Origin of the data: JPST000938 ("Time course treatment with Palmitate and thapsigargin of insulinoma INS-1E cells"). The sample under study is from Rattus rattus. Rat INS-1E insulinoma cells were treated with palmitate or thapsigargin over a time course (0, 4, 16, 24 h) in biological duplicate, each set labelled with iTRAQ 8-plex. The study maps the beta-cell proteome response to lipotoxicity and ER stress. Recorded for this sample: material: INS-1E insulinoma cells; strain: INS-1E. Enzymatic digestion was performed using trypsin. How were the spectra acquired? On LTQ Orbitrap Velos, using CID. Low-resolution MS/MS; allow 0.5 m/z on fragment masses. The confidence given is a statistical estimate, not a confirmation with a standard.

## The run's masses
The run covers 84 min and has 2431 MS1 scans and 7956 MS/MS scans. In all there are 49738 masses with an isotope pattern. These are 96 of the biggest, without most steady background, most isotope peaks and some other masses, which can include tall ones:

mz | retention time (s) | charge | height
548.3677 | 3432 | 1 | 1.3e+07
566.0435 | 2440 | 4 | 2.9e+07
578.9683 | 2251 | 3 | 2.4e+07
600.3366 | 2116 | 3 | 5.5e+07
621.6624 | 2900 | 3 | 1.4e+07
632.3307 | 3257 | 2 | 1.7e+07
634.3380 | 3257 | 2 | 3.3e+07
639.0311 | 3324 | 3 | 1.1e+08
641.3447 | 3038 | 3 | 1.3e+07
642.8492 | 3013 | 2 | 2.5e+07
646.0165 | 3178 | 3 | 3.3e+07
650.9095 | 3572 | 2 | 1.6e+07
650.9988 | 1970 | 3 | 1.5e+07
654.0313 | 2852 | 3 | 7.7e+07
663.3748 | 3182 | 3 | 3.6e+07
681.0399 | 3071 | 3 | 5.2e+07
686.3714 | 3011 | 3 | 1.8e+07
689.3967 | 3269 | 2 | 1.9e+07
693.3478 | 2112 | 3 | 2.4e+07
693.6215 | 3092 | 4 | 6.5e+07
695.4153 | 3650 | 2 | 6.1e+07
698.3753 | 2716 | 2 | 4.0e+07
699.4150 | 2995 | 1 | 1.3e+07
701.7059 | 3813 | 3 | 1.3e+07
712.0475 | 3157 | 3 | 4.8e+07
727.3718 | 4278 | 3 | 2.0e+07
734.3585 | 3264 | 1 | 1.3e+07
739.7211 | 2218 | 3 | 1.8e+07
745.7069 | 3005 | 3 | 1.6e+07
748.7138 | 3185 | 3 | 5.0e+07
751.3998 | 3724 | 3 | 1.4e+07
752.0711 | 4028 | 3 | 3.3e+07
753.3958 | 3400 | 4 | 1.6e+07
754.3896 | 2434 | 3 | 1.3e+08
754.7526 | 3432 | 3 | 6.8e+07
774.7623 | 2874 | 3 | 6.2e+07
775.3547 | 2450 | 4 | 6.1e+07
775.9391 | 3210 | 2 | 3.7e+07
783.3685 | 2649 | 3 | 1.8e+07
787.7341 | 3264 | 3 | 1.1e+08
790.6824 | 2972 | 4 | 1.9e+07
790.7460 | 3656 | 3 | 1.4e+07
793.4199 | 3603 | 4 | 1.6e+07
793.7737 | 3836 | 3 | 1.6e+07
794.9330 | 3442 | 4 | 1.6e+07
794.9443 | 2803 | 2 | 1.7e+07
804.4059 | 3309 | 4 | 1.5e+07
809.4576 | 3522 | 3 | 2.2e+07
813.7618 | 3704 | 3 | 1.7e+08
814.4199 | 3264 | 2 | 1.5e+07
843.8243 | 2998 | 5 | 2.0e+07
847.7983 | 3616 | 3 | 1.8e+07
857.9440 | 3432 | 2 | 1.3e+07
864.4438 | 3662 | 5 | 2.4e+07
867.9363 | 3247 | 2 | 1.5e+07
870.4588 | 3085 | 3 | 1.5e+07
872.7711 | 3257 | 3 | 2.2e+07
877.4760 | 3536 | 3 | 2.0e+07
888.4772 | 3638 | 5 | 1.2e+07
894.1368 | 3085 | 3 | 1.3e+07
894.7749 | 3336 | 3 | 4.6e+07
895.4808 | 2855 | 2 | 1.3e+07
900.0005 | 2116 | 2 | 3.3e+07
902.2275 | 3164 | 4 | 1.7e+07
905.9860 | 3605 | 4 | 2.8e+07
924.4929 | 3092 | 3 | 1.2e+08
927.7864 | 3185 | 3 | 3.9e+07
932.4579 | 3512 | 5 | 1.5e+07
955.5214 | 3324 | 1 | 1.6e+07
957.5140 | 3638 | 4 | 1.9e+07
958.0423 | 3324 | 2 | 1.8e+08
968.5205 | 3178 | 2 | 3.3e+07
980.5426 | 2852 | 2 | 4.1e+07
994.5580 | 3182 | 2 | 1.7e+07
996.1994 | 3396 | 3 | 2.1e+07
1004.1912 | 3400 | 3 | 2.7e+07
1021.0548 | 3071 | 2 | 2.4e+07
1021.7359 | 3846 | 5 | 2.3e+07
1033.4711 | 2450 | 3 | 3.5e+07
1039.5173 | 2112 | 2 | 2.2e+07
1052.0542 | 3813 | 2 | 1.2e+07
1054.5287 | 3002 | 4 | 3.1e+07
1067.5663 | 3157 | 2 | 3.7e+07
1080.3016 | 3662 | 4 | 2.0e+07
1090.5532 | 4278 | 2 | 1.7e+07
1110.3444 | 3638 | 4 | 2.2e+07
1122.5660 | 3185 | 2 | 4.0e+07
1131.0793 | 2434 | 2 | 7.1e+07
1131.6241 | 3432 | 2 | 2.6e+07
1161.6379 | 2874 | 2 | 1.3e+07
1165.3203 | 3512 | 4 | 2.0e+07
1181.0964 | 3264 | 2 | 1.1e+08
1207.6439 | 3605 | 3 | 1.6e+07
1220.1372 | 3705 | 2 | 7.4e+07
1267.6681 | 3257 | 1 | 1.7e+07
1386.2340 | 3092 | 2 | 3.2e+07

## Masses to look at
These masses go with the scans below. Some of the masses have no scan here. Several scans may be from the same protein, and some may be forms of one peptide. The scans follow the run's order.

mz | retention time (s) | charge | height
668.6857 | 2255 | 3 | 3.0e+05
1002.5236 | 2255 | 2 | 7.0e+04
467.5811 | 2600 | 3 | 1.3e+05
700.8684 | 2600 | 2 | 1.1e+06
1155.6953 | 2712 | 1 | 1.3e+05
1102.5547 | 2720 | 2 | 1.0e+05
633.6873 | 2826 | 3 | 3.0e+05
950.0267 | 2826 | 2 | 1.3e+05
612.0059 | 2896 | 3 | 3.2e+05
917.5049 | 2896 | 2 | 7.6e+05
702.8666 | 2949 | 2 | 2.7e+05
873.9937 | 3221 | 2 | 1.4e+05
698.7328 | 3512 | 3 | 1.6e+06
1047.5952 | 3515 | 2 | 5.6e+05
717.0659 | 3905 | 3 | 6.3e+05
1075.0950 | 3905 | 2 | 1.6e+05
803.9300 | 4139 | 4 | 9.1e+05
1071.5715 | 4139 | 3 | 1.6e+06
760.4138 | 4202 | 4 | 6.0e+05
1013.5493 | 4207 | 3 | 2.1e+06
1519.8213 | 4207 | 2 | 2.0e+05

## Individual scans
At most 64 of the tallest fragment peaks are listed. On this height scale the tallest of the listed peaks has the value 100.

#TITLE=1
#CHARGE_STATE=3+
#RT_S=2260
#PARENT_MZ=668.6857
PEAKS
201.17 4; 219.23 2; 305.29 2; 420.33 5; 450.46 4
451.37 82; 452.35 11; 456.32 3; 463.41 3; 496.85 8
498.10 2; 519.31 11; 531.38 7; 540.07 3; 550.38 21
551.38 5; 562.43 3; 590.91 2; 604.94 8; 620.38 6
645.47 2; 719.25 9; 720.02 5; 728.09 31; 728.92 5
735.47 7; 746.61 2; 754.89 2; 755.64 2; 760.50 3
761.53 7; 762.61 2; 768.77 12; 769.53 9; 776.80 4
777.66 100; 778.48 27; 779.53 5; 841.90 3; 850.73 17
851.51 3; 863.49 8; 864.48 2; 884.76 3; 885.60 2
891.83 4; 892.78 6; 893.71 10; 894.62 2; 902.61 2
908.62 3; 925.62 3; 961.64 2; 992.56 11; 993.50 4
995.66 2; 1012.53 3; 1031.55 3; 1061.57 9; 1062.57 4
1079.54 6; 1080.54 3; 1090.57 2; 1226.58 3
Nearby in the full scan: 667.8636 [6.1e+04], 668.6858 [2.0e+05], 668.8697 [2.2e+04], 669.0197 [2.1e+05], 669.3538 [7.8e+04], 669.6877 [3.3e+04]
ID: [iTRAQ8plex]-DVTDQESFNNVK[iTRAQ8plex]
Conf.: almost certain, 99%
From: Ras-related protein Rab-1A (Rab1A, Q6NYB7, Rattus norvegicus)
Peak identities: 451.37 is y(1) +K[iTRAQ8plex]; 550.38 is y(2) +V; 778.48 is y(4) +NN; 925.62 is y(5) +F; 463.41 is y(5)^2+; 1012.53 is y(6) +S; 420.33 is b(1) +[iTRAQ8plex]-D; 519.31 is b(2) +V; 620.38 is b(3) +T; 735.47 is b(4) +D; 863.49 is b(5) +Q; 992.56 is b(6) +E; 496.85 is b(6)^2+; 1079.54 is b(7) +S; 1226.58 is b(8) +F; 728.09 is b(10)^2+ +NN; 777.66 is b(11)^2+ +V; 760.50 is y(4)-H2O; 761.53 is y(4)-NH3; 908.62 is y(5)-NH3; 1061.57 is b(7)-H2O; 531.38 is b(7)-H2O^2+; 719.25 is b(10)-H2O^2+ or b(10)-NH3^2+; 768.77 is b(11)-H2O^2+ or b(11)-NH3^2+; 452.35 is y(1) M+1; 551.38 is y(2) M+1; 762.61 is y(4)-NH3 M+1; 779.53 is y(4) M+1; 864.48 is b(5) M+1; 993.50 is b(6) M+1; 1080.54 is b(7) M+1

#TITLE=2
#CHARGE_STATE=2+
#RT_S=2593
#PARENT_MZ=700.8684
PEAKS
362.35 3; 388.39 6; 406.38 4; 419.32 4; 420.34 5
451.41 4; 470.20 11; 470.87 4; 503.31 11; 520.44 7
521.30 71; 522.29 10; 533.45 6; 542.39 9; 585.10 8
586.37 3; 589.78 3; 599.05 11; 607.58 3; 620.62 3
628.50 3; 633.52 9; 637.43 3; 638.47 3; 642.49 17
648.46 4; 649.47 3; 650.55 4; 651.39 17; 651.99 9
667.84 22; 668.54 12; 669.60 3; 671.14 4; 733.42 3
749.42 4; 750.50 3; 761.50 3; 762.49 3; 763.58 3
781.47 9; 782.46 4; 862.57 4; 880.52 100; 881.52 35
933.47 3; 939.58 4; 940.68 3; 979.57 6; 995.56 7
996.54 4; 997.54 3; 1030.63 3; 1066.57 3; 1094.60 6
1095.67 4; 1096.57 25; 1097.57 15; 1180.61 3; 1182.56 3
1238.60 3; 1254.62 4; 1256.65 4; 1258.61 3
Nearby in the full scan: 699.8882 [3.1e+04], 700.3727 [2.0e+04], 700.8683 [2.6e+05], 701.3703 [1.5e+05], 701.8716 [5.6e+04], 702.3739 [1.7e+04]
ID: [iTRAQ8plex]-TDFRDGSISV
Conf.: almost certain, 99%
From: 2-hydroxyacyl-CoA lyase 2 (Ilvbl, A6K931, Rattus norvegicus)
Peak identities: 733.42 is y(7); 880.52 is y(8) +F; 995.56 is y(9) +D; 406.38 is b(1) +[iTRAQ8plex]-T; 521.30 is b(2) +D; 668.54 is b(3) +F; 939.58 is b(5) +RD; 542.39 is b(7)^2+ +GS; 599.05 is b(8)^2+ +I; 642.49 is b(9)^2+ +S; 862.57 is y(8)-H2O; 503.31 is b(2)-H2O; 650.55 is b(3)-H2O; 651.39 is b(3)-NH3; 979.57 is b(6)-NH3; 1066.57 is b(7)-NH3; 522.29 is b(2) M+1; 669.60 is b(3) M+1; 881.52 is y(8) M+1; 940.68 is b(5) M+1

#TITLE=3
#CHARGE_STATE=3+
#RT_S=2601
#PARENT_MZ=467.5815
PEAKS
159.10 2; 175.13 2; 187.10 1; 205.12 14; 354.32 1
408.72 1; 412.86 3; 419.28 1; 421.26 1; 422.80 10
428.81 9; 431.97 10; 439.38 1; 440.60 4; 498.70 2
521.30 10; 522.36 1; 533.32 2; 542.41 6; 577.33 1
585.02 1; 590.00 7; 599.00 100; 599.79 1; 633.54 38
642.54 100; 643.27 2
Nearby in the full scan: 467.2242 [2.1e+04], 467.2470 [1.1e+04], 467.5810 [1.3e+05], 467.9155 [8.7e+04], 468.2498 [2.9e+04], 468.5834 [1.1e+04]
The same neutral mass as scan 2, at another charge and at about the same time. Shared peaks include that scan's b(2), b(7)^2+, b(8)^2+ and b(9)^2+.
ID: [iTRAQ8plex]-TDFRDGSISV
Conf.: almost certain, 99%
From: 2-hydroxyacyl-CoA lyase 2 (Ilvbl, A6K931, Rattus norvegicus)
Peak identities: 205.12 is y(2) +SV; 440.60 is y(8)^2+; 521.30 is b(2) +[iTRAQ8plex]-TD; 412.86 is b(4)^2+ +FR; 542.41 is b(7)^2+ +DGS; 599.00 is b(8)^2+ +I; 642.54 is b(9)^2+ +S; 431.97 is y(8)-H2O^2+; 590.00 is b(8)-H2O^2+; 633.54 is b(9)-H2O^2+; 522.36 is b(2) M+1

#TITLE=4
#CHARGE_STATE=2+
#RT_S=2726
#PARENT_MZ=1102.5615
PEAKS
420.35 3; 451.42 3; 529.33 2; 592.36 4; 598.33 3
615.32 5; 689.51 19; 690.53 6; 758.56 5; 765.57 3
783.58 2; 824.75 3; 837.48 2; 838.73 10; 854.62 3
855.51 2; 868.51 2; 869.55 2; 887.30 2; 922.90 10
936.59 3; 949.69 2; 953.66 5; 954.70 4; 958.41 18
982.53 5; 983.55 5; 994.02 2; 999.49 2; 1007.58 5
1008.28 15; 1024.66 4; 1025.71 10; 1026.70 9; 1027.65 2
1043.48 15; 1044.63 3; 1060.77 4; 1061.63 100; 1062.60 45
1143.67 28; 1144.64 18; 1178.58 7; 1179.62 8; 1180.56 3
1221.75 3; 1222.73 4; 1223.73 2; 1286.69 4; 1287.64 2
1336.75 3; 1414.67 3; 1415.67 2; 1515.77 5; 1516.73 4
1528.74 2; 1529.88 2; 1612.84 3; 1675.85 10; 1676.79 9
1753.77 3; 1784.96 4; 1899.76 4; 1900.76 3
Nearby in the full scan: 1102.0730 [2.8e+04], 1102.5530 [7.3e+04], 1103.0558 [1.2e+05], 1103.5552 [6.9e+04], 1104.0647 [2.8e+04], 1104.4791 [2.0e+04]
ID: [iTRAQ8plex]-RLDC[Carbamidomethyl]PDPGAQNFPAAVAT
Conf.: highly likely, 90%
From: RAB6-interacting golgin (Gorab, B1H222, Rattus norvegicus)
Peak identities: 529.33 is y(6); 1143.67 is y(12); 1515.77 is y(15) +C[Carbamidomethyl]PD; 689.51 is b(3) +[iTRAQ8plex]-RLD; 1061.63 is b(6) +C[Carbamidomethyl]PD; 1286.69 is b(9) +PGA; 1414.67 is b(10) +Q; 1528.74 is b(11) +N; 1675.85 is b(12) +F; 838.73 is b(12)^2+; 922.90 is b(14)^2+ +PA; 958.41 is b(15)^2+ +A; 1007.58 is b(16)^2+ +V; 1612.84 is y(16)-H2O; 1043.48 is b(6)-H2O or b(17)^2+; 690.53 is b(3) M+1; 1062.60 is b(6) M+1; 1144.64 is y(12) M+1; 1287.64 is b(9) M+1; 1415.67 is b(10) M+1; 1516.73 is y(15) M+1; 1529.88 is b(11) M+1; 1676.79 is b(12) M+1

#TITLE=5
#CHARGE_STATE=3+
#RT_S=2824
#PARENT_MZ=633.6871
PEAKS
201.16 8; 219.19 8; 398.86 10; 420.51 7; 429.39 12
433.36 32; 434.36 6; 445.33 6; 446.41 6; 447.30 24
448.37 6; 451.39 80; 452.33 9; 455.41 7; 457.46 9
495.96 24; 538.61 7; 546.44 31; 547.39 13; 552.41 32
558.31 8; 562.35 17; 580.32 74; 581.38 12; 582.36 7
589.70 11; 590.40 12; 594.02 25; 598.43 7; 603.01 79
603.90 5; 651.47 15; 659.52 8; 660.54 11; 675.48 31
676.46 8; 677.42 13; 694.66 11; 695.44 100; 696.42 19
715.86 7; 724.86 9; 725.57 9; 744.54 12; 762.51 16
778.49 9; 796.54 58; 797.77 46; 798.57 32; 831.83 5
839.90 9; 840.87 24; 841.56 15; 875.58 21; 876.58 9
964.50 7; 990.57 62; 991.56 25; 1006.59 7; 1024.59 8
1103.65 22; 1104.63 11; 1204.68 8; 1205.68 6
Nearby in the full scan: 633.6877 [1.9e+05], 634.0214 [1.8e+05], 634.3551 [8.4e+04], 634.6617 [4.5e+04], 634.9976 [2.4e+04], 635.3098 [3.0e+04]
ID: [iTRAQ8plex]-QLESLDLTDEK[iTRAQ8plex]
Conf.: almost certain, 99%
From: Protein FAM118B (Fam118b, Q4QQT2, Rattus norvegicus)
Peak identities: 451.39 is y(1) +K[iTRAQ8plex]; 580.32 is y(2) +E; 695.44 is y(3) +D; 796.54 is y(4) +T; 398.86 is y(4)^2+; 455.41 is y(5)^2+ +L; 1024.59 is y(6) +D; 433.36 is b(1) +[iTRAQ8plex]-Q; 546.44 is b(2) +L; 675.48 is b(3) +E; 762.51 is b(4) +S; 875.58 is b(5) +L; 990.57 is b(6) +D; 495.96 is b(6)^2+; 1103.65 is b(7) +L; 552.41 is b(7)^2+; 1204.68 is b(8) +T; 603.01 is b(8)^2+; 660.54 is b(9)^2+ +D; 562.35 is y(2)-H2O; 778.49 is y(4)-H2O; 1006.59 is y(6)-H2O; 744.54 is b(4)-H2O; 429.39 is b(5)-H2O^2+; 594.02 is b(8)-H2O^2+; 651.47 is b(9)-H2O^2+; 715.86 is b(10)-H2O^2+; 677.42 is y(9)^2+ or y(3)-H2O; 452.33 is y(1) M+1; 547.39 is b(2) M+1; 581.38 is y(2) M+1; 676.46 is b(3) M+1; 696.42 is y(3) M+1; 876.58 is b(5) M+1; 991.56 is b(6) M+1; 1104.63 is b(7) M+1; 1205.68 is b(8) M+1

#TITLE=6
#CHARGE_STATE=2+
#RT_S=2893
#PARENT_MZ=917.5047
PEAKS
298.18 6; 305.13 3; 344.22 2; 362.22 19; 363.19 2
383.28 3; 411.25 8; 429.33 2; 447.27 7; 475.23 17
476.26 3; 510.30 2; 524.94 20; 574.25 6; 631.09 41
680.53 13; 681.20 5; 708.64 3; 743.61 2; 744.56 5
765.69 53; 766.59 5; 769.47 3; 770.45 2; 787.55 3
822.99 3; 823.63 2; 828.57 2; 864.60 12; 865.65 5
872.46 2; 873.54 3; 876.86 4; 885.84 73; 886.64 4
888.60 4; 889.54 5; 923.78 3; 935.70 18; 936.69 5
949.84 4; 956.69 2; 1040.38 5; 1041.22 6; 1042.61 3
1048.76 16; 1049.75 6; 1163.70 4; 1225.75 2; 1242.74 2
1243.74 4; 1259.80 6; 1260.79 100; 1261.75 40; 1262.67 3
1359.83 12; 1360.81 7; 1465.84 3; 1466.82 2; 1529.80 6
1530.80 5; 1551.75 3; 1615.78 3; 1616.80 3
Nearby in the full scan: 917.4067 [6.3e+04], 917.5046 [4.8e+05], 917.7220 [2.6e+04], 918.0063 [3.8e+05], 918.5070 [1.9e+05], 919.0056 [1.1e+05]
ID: [Acetyl]-M[Oxidation]DGIVPDIAVGTK[iTRAQ8plex]R
Conf.: almost certain, 99%
From: Polypyrimidine tract-binding protein 1 (Ptbp1, Q00438, Rattus norvegicus)
Peak identities: 708.64 is y(3) +TK[iTRAQ8plex]R; 864.60 is y(5) +VG; 935.70 is y(6) +A; 1048.76 is y(7) +I; 524.94 is y(7)^2+; 1163.70 is y(8) +D; 1260.79 is y(9) +P; 631.09 is y(9)^2+; 1359.83 is y(10) +V; 680.53 is y(10)^2+; 822.99 is y(13)^2+ +DGI; 305.13 is b(2) +[Acetyl]-M[Oxidation]D; 362.22 is b(3) +G; 475.23 is b(4) +I; 574.25 is b(5) +V; 1242.74 is y(9)-H2O; 1243.74 is y(9)-NH3; 344.22 is b(3)-H2O; 447.27 is a(4); 765.69 is y(12)^2+ or y(4); 363.19 is b(3) M+1; 476.26 is b(4) M+1; 865.65 is y(5) M+1; 936.69 is y(6) M+1; 1049.75 is y(7) M+1; 1261.75 is y(9) M+1; 1360.81 is y(10) M+1

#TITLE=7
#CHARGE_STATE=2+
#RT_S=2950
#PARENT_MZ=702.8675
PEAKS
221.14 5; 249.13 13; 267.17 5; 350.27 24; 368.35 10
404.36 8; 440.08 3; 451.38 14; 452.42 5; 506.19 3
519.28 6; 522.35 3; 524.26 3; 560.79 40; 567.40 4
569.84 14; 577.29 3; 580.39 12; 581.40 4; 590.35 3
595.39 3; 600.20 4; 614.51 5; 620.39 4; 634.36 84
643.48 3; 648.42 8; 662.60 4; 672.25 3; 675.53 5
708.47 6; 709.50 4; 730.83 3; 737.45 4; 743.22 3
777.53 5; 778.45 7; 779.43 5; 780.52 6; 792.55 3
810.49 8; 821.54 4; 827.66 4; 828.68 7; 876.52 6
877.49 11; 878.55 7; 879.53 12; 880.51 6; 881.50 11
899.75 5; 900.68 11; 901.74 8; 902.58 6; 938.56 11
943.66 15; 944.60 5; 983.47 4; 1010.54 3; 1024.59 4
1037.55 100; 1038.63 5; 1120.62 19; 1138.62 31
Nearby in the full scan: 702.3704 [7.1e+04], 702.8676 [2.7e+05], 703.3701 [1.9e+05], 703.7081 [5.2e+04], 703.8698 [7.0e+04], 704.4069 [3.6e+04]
ID: [iTRAQ8plex]-VYNEAGVTFT
Conf.: almost certain, 99%
From: Glutamate dehydrogenase 1, mitochondrial (Glud1, P10860, Rattus norvegicus)
Peak identities: 267.17 is y(2) +FT; 368.35 is y(3) +T; 524.26 is y(5) +GV; 595.39 is y(6) +A; 404.36 is b(1) +[iTRAQ8plex]-V; 567.40 is b(2) +Y; 810.49 is b(4) +NE; 881.50 is b(5) +A; 938.56 is b(6) +G; 1037.55 is b(7) +V; 1138.62 is b(8) +T; 249.13 is y(2)-H2O; 350.27 is y(3)-H2O; 577.29 is y(6)-H2O; 983.47 is y(9)-H2O; 792.55 is b(4)-H2O; 1120.62 is b(8)-H2O; 1038.63 is b(7) M+1

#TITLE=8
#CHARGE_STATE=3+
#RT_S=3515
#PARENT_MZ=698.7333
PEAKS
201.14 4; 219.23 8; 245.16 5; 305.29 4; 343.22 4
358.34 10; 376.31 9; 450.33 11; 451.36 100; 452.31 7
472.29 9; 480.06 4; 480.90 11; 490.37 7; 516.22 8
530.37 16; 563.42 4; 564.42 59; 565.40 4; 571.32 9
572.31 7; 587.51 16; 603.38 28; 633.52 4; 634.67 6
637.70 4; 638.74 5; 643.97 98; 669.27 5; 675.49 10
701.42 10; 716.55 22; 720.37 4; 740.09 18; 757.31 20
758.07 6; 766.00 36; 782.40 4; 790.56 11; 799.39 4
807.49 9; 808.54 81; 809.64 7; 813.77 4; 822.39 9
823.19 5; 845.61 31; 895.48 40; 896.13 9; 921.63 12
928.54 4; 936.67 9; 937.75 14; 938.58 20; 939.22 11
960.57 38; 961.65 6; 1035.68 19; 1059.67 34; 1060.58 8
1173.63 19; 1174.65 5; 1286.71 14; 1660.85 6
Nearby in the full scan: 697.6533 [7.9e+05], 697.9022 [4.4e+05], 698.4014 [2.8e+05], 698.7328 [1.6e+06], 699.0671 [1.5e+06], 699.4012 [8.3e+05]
ID: [iTRAQ8plex]-ANILEDVNLDELK[iTRAQ8plex]
Conf.: almost certain, 99%
From: Midasin (Mdn1, A0A0G2K9L9, Rattus norvegicus)
Peak identities: 451.36 is y(1) +K[iTRAQ8plex]; 564.42 is y(2) +L; 808.54 is y(4) +DE; 921.63 is y(5) +L; 1035.68 is y(6) +N; 376.31 is b(1) +[iTRAQ8plex]-A; 490.37 is b(2) +N; 603.38 is b(3) +I; 716.55 is b(4) +L; 845.61 is b(5) +E; 960.57 is b(6) +D; 480.90 is b(6)^2+; 1059.67 is b(7) +V; 530.37 is b(7)^2+; 1173.63 is b(8) +N; 587.51 is b(8)^2+; 1286.71 is b(9) +L; 643.97 is b(9)^2+; 701.42 is b(10)^2+ +D; 766.00 is b(11)^2+ +E; 822.39 is b(12)^2+ +L; 675.49 is y(3)-H2O; 790.56 is y(4)-H2O; 452.31 is y(1) M+1; 565.40 is y(2) M+1; 809.64 is y(4) M+1; 961.65 is b(6) M+1; 1060.58 is b(7) M+1; 1174.65 is b(8) M+1

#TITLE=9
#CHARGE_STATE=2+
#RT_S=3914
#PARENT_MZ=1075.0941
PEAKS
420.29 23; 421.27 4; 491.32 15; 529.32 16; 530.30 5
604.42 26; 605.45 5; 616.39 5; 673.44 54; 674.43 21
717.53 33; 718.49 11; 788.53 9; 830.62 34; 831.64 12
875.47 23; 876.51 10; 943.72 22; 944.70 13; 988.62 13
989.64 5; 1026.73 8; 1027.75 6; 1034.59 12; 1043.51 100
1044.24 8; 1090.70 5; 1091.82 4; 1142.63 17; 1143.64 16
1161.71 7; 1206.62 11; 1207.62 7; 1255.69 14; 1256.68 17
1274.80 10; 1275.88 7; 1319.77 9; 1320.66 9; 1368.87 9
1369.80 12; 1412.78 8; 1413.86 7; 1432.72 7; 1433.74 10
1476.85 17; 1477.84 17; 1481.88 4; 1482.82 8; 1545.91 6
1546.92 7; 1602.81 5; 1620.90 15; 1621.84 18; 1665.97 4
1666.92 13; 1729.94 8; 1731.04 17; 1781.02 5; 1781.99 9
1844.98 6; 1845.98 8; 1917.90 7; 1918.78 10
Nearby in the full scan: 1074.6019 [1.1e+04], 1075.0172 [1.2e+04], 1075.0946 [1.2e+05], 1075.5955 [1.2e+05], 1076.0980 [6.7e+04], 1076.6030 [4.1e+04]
ID: [iTRAQ8plex]-DALLLLM[Oxidation]ALSDGSPTVGR
Conf.: almost certain, 99%
From: FHF complex subunit HOOK-interacting protein 1B (Fhip1b, Q66H54, Rattus norvegicus)
Peak identities: 529.32 is y(5); 616.39 is y(6) +S; 673.44 is y(7) +G; 788.53 is y(8) +D; 875.47 is y(9) +S; 988.62 is y(10) +L; 1206.62 is y(12) +M[Oxidation]A; 1319.77 is y(13) +L; 1432.72 is y(14) +L; 1545.91 is y(15) +L; 1729.94 is y(17) +AL; 420.29 is b(1) +[iTRAQ8plex]-D; 491.32 is b(2) +A; 604.42 is b(3) +L; 717.53 is b(4) +L; 830.62 is b(5) +L; 943.72 is b(6) +L; 1090.70 is b(7) +M[Oxidation]; 1161.71 is b(8) +A; 1274.80 is b(9) +L; 1476.85 is b(11) +SD; 1620.90 is b(13) +GS; 1602.81 is b(13)-H2O; 421.27 is b(1) M+1; 605.45 is b(3) M+1; 674.43 is y(7) M+1; 718.49 is b(4) M+1; 831.64 is b(5) M+1; 876.51 is y(9) M+1; 944.70 is b(6) M+1; 989.64 is y(10) M+1; 1091.82 is b(7) M+1; 1207.62 is y(12) M+1; 1275.88 is b(9) M+1; 1320.66 is y(13) M+1; 1477.84 is b(11) M+1; 1621.84 is b(13) M+1

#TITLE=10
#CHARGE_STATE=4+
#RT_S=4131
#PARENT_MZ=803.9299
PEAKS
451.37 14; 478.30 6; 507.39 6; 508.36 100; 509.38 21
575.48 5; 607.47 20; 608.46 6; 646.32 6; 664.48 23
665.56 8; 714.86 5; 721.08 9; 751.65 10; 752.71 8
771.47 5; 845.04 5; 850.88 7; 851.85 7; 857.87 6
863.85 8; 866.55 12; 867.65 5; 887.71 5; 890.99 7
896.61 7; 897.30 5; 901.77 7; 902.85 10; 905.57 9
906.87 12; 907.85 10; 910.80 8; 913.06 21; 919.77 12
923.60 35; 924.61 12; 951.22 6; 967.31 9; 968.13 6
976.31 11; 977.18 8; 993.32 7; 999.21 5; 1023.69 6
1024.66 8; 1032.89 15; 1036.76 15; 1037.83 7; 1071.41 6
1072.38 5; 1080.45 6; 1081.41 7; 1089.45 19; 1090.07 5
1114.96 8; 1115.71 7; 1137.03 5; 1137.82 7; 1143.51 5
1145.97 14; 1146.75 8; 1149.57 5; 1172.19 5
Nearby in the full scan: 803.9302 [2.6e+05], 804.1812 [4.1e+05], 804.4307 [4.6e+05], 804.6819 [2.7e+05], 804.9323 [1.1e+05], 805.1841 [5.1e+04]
ID: [Acetyl]-SSM[Oxidation]NPEYDYLFK[iTRAQ8plex]LLLIGDSGVGK[iTRAQ8plex]
Conf.: almost certain, 99%
From: Ras-related protein Rab-1A (Rab1A, Q6NYB7, Rattus norvegicus)
Peak identities: 451.37 is y(1) +K[iTRAQ8plex]; 508.36 is y(2) +G; 607.47 is y(3) +V; 664.48 is y(4) +G; 751.65 is y(5) +S; 866.55 is y(6) +D; 923.60 is y(7) +G; 1036.76 is y(8) +I; 478.30 is b(4); 919.77 is b(12)^2+; 976.31 is b(13)^2+ +L; 1032.89 is b(14)^2+ +L; 1089.45 is b(15)^2+ +L; 1145.97 is b(16)^2+ +I; 905.57 is y(7)-H2O; 509.38 is y(2) M+1; 608.46 is y(3) M+1; 665.56 is y(4) M+1; 867.65 is y(6) M+1; 924.61 is y(7) M+1; 1037.83 is y(8) M+1

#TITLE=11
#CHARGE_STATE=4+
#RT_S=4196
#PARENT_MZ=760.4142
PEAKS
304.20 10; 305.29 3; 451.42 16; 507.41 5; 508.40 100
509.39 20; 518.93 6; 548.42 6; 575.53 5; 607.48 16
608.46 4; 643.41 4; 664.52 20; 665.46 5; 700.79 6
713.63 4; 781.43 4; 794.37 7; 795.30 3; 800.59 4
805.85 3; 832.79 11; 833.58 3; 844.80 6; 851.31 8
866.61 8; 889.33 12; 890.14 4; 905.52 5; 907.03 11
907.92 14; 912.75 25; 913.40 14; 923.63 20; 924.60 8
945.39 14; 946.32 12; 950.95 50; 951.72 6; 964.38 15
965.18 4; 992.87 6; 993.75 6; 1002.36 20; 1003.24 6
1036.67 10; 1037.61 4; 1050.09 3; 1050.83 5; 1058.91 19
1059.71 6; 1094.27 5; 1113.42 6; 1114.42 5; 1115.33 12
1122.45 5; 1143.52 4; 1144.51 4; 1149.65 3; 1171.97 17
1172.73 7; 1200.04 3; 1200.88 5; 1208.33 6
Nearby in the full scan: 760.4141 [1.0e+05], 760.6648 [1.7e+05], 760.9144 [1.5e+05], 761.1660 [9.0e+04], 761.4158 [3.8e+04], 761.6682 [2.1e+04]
Compared with scan 10, the neutral mass is about 174.06 Da lighter. Recurring here: that scan's y(1), y(2), y(3), y(4), y(6), y(7) and y(8). Moved by the same mass, divided by the ion's charge: that scan's b(4) to 304.20 (b(2) here), b(12)^2+ to 832.79 (b(10)^2+ here), b(13)^2+ to 889.33 (b(11)^2+ here), b(15)^2+ to 1002.36 (b(13)^2+ here), b(16)^2+ to 1058.91 (b(14)^2+ here).
ID: [Acetyl]-M[Oxidation]NPEYDYLFK[iTRAQ8plex]LLLIGDSGVGK[iTRAQ8plex]
Conf.: almost certain, 99%
From: Ras-related protein Rab-1A (Rab1A, Q6NYB7, Rattus norvegicus) (or a close relative)
Peak identities: 451.42 is y(1) +K[iTRAQ8plex]; 508.40 is y(2) +G; 607.48 is y(3) +V; 664.52 is y(4) +G; 866.61 is y(6) +DS; 923.63 is y(7) +G; 1036.67 is y(8) +I; 518.93 is y(8)^2+; 575.53 is y(9)^2+ +L; 912.75 is y(19)^3+; 950.95 is y(20)^3+ +N; 304.20 is b(2) +[Acetyl]-M[Oxidation]N; 832.79 is b(10)^2+; 889.33 is b(11)^2+ +L; 1002.36 is b(13)^2+ +LL; 1058.91 is b(14)^2+ +I; 509.39 is y(2) M+1; 608.46 is y(3) M+1; 665.46 is y(4) M+1; 924.60 is y(7) M+1; 1037.61 is y(8) M+1

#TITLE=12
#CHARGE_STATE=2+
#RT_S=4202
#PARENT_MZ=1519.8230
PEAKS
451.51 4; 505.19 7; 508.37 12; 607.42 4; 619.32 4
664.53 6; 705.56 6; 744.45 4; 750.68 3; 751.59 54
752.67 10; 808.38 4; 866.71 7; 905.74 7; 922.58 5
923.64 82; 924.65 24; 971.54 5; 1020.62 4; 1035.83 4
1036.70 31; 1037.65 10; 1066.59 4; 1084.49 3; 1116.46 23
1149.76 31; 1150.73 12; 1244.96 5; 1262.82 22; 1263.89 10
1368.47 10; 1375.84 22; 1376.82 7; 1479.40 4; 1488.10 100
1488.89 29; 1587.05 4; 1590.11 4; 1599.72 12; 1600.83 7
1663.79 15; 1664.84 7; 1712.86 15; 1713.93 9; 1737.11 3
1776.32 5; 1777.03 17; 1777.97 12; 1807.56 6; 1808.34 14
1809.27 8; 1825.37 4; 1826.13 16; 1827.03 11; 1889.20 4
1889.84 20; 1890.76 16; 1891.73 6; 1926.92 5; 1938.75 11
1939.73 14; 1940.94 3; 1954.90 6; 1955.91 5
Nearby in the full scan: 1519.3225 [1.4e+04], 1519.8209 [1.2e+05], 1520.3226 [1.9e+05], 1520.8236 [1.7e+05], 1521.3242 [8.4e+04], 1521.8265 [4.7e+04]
Same neutral mass as scan 11, in a different charge state and at about the same time. The peaks in common include scan 11's y(1), y(2), y(3), y(4), y(6), y(7) and y(8).
ID: [Acetyl]-M[Oxidation]NPEYDYLFK[iTRAQ8plex]LLLIGDSGVGK[iTRAQ8plex]
Conf.: almost certain, 99%
From: Ras-related protein Rab-1A (Rab1A, Q6NYB7, Rattus norvegicus) (or a close relative)
Peak identities: 451.51 is y(1) +K[iTRAQ8plex]; 508.37 is y(2) +G; 607.42 is y(3) +V; 664.53 is y(4) +G; 751.59 is y(5) +S; 866.71 is y(6) +D; 923.64 is y(7) +G; 1036.70 is y(8) +I; 1149.76 is y(9) +L; 1262.82 is y(10) +L; 1375.84 is y(11) +L; 1808.34 is y(12) +K[iTRAQ8plex]; 1116.46 is y(15)^2+ +YLF; 1368.47 is y(19)^2+; 808.38 is b(6); 971.54 is b(7) +Y; 1084.49 is b(8) +L; 1663.79 is b(10) +FK[iTRAQ8plex]; 1777.03 is b(11) +L; 1889.84 is b(12) +L; 905.74 is y(7)-H2O; 1244.96 is y(10)-H2O; 1066.59 is b(8)-H2O; 752.67 is y(5) M+1; 924.65 is y(7) M+1; 1037.65 is y(8) M+1; 1150.73 is y(9) M+1; 1263.89 is y(10) M+1; 1376.82 is y(11) M+1; 1664.84 is b(10) M+1; 1777.97 is b(11) M+1; 1809.27 is y(12) M+1; 1890.76 is b(12) M+1

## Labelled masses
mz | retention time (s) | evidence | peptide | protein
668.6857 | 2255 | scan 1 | [iTRAQ8plex]-DVTDQESFNNVK[iTRAQ8plex] | Rab1A
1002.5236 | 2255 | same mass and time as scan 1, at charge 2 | [iTRAQ8plex]-DVTDQESFNNVK[iTRAQ8plex] | Rab1A
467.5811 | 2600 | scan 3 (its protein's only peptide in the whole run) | [iTRAQ8plex]-TDFRDGSISV | Ilvbl (rests on one peptide)
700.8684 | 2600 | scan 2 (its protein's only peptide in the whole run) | [iTRAQ8plex]-TDFRDGSISV | Ilvbl (rests on one peptide)
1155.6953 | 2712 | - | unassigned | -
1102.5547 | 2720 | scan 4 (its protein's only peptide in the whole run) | [iTRAQ8plex]-RLDC[Carbamidomethyl]PDPGAQNFPAAVAT | Gorab (rests on one peptide)
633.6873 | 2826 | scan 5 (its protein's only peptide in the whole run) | [iTRAQ8plex]-QLESLDLTDEK[iTRAQ8plex] | Fam118b (rests on one peptide)
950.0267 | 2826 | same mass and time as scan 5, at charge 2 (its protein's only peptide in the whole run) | [iTRAQ8plex]-QLESLDLTDEK[iTRAQ8plex] | Fam118b (rests on one peptide)
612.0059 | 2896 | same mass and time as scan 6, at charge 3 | [Acetyl]-M[Oxidation]DGIVPDIAVGTK[iTRAQ8plex]R | Ptbp1
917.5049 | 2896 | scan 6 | [Acetyl]-M[Oxidation]DGIVPDIAVGTK[iTRAQ8plex]R | Ptbp1
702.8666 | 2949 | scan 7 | [iTRAQ8plex]-VYNEAGVTFT | Glud1
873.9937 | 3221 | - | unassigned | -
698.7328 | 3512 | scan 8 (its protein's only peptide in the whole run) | [iTRAQ8plex]-ANILEDVNLDELK[iTRAQ8plex] | Mdn1 (rests on one peptide)
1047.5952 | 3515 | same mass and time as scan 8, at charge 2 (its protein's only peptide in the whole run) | [iTRAQ8plex]-ANILEDVNLDELK[iTRAQ8plex] | Mdn1 (rests on one peptide)
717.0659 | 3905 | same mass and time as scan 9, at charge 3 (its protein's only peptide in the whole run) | [iTRAQ8plex]-DALLLLM[Oxidation]ALSDGSPTVGR | Fhip1b (rests on one peptide)
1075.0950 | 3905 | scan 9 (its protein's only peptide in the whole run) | [iTRAQ8plex]-DALLLLM[Oxidation]ALSDGSPTVGR | Fhip1b (rests on one peptide)
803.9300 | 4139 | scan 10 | [Acetyl]-SSM[Oxidation]NPEYDYLFK[iTRAQ8plex]LLLIGDSGVGK[iTRAQ8plex] | Rab1A
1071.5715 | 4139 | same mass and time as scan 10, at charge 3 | [Acetyl]-SSM[Oxidation]NPEYDYLFK[iTRAQ8plex]LLLIGDSGVGK[iTRAQ8plex] | Rab1A
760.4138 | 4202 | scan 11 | [Acetyl]-M[Oxidation]NPEYDYLFK[iTRAQ8plex]LLLIGDSGVGK[iTRAQ8plex] | Rab1A (or a close relative)
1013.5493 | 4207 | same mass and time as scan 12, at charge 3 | [Acetyl]-M[Oxidation]NPEYDYLFK[iTRAQ8plex]LLLIGDSGVGK[iTRAQ8plex] | Rab1A (or a close relative)
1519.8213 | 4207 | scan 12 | [Acetyl]-M[Oxidation]NPEYDYLFK[iTRAQ8plex]LLLIGDSGVGK[iTRAQ8plex] | Rab1A (or a close relative)

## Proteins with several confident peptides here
- Scans 1, 10, 11 and 12: 3 peptides of Ras-related protein Rab-1A (Rab1A, Q6NYB7, Rattus norvegicus). These scans cover residues 2-24 and 92-103 of its 205 residues. 1 of the peptides could also come from a close relative.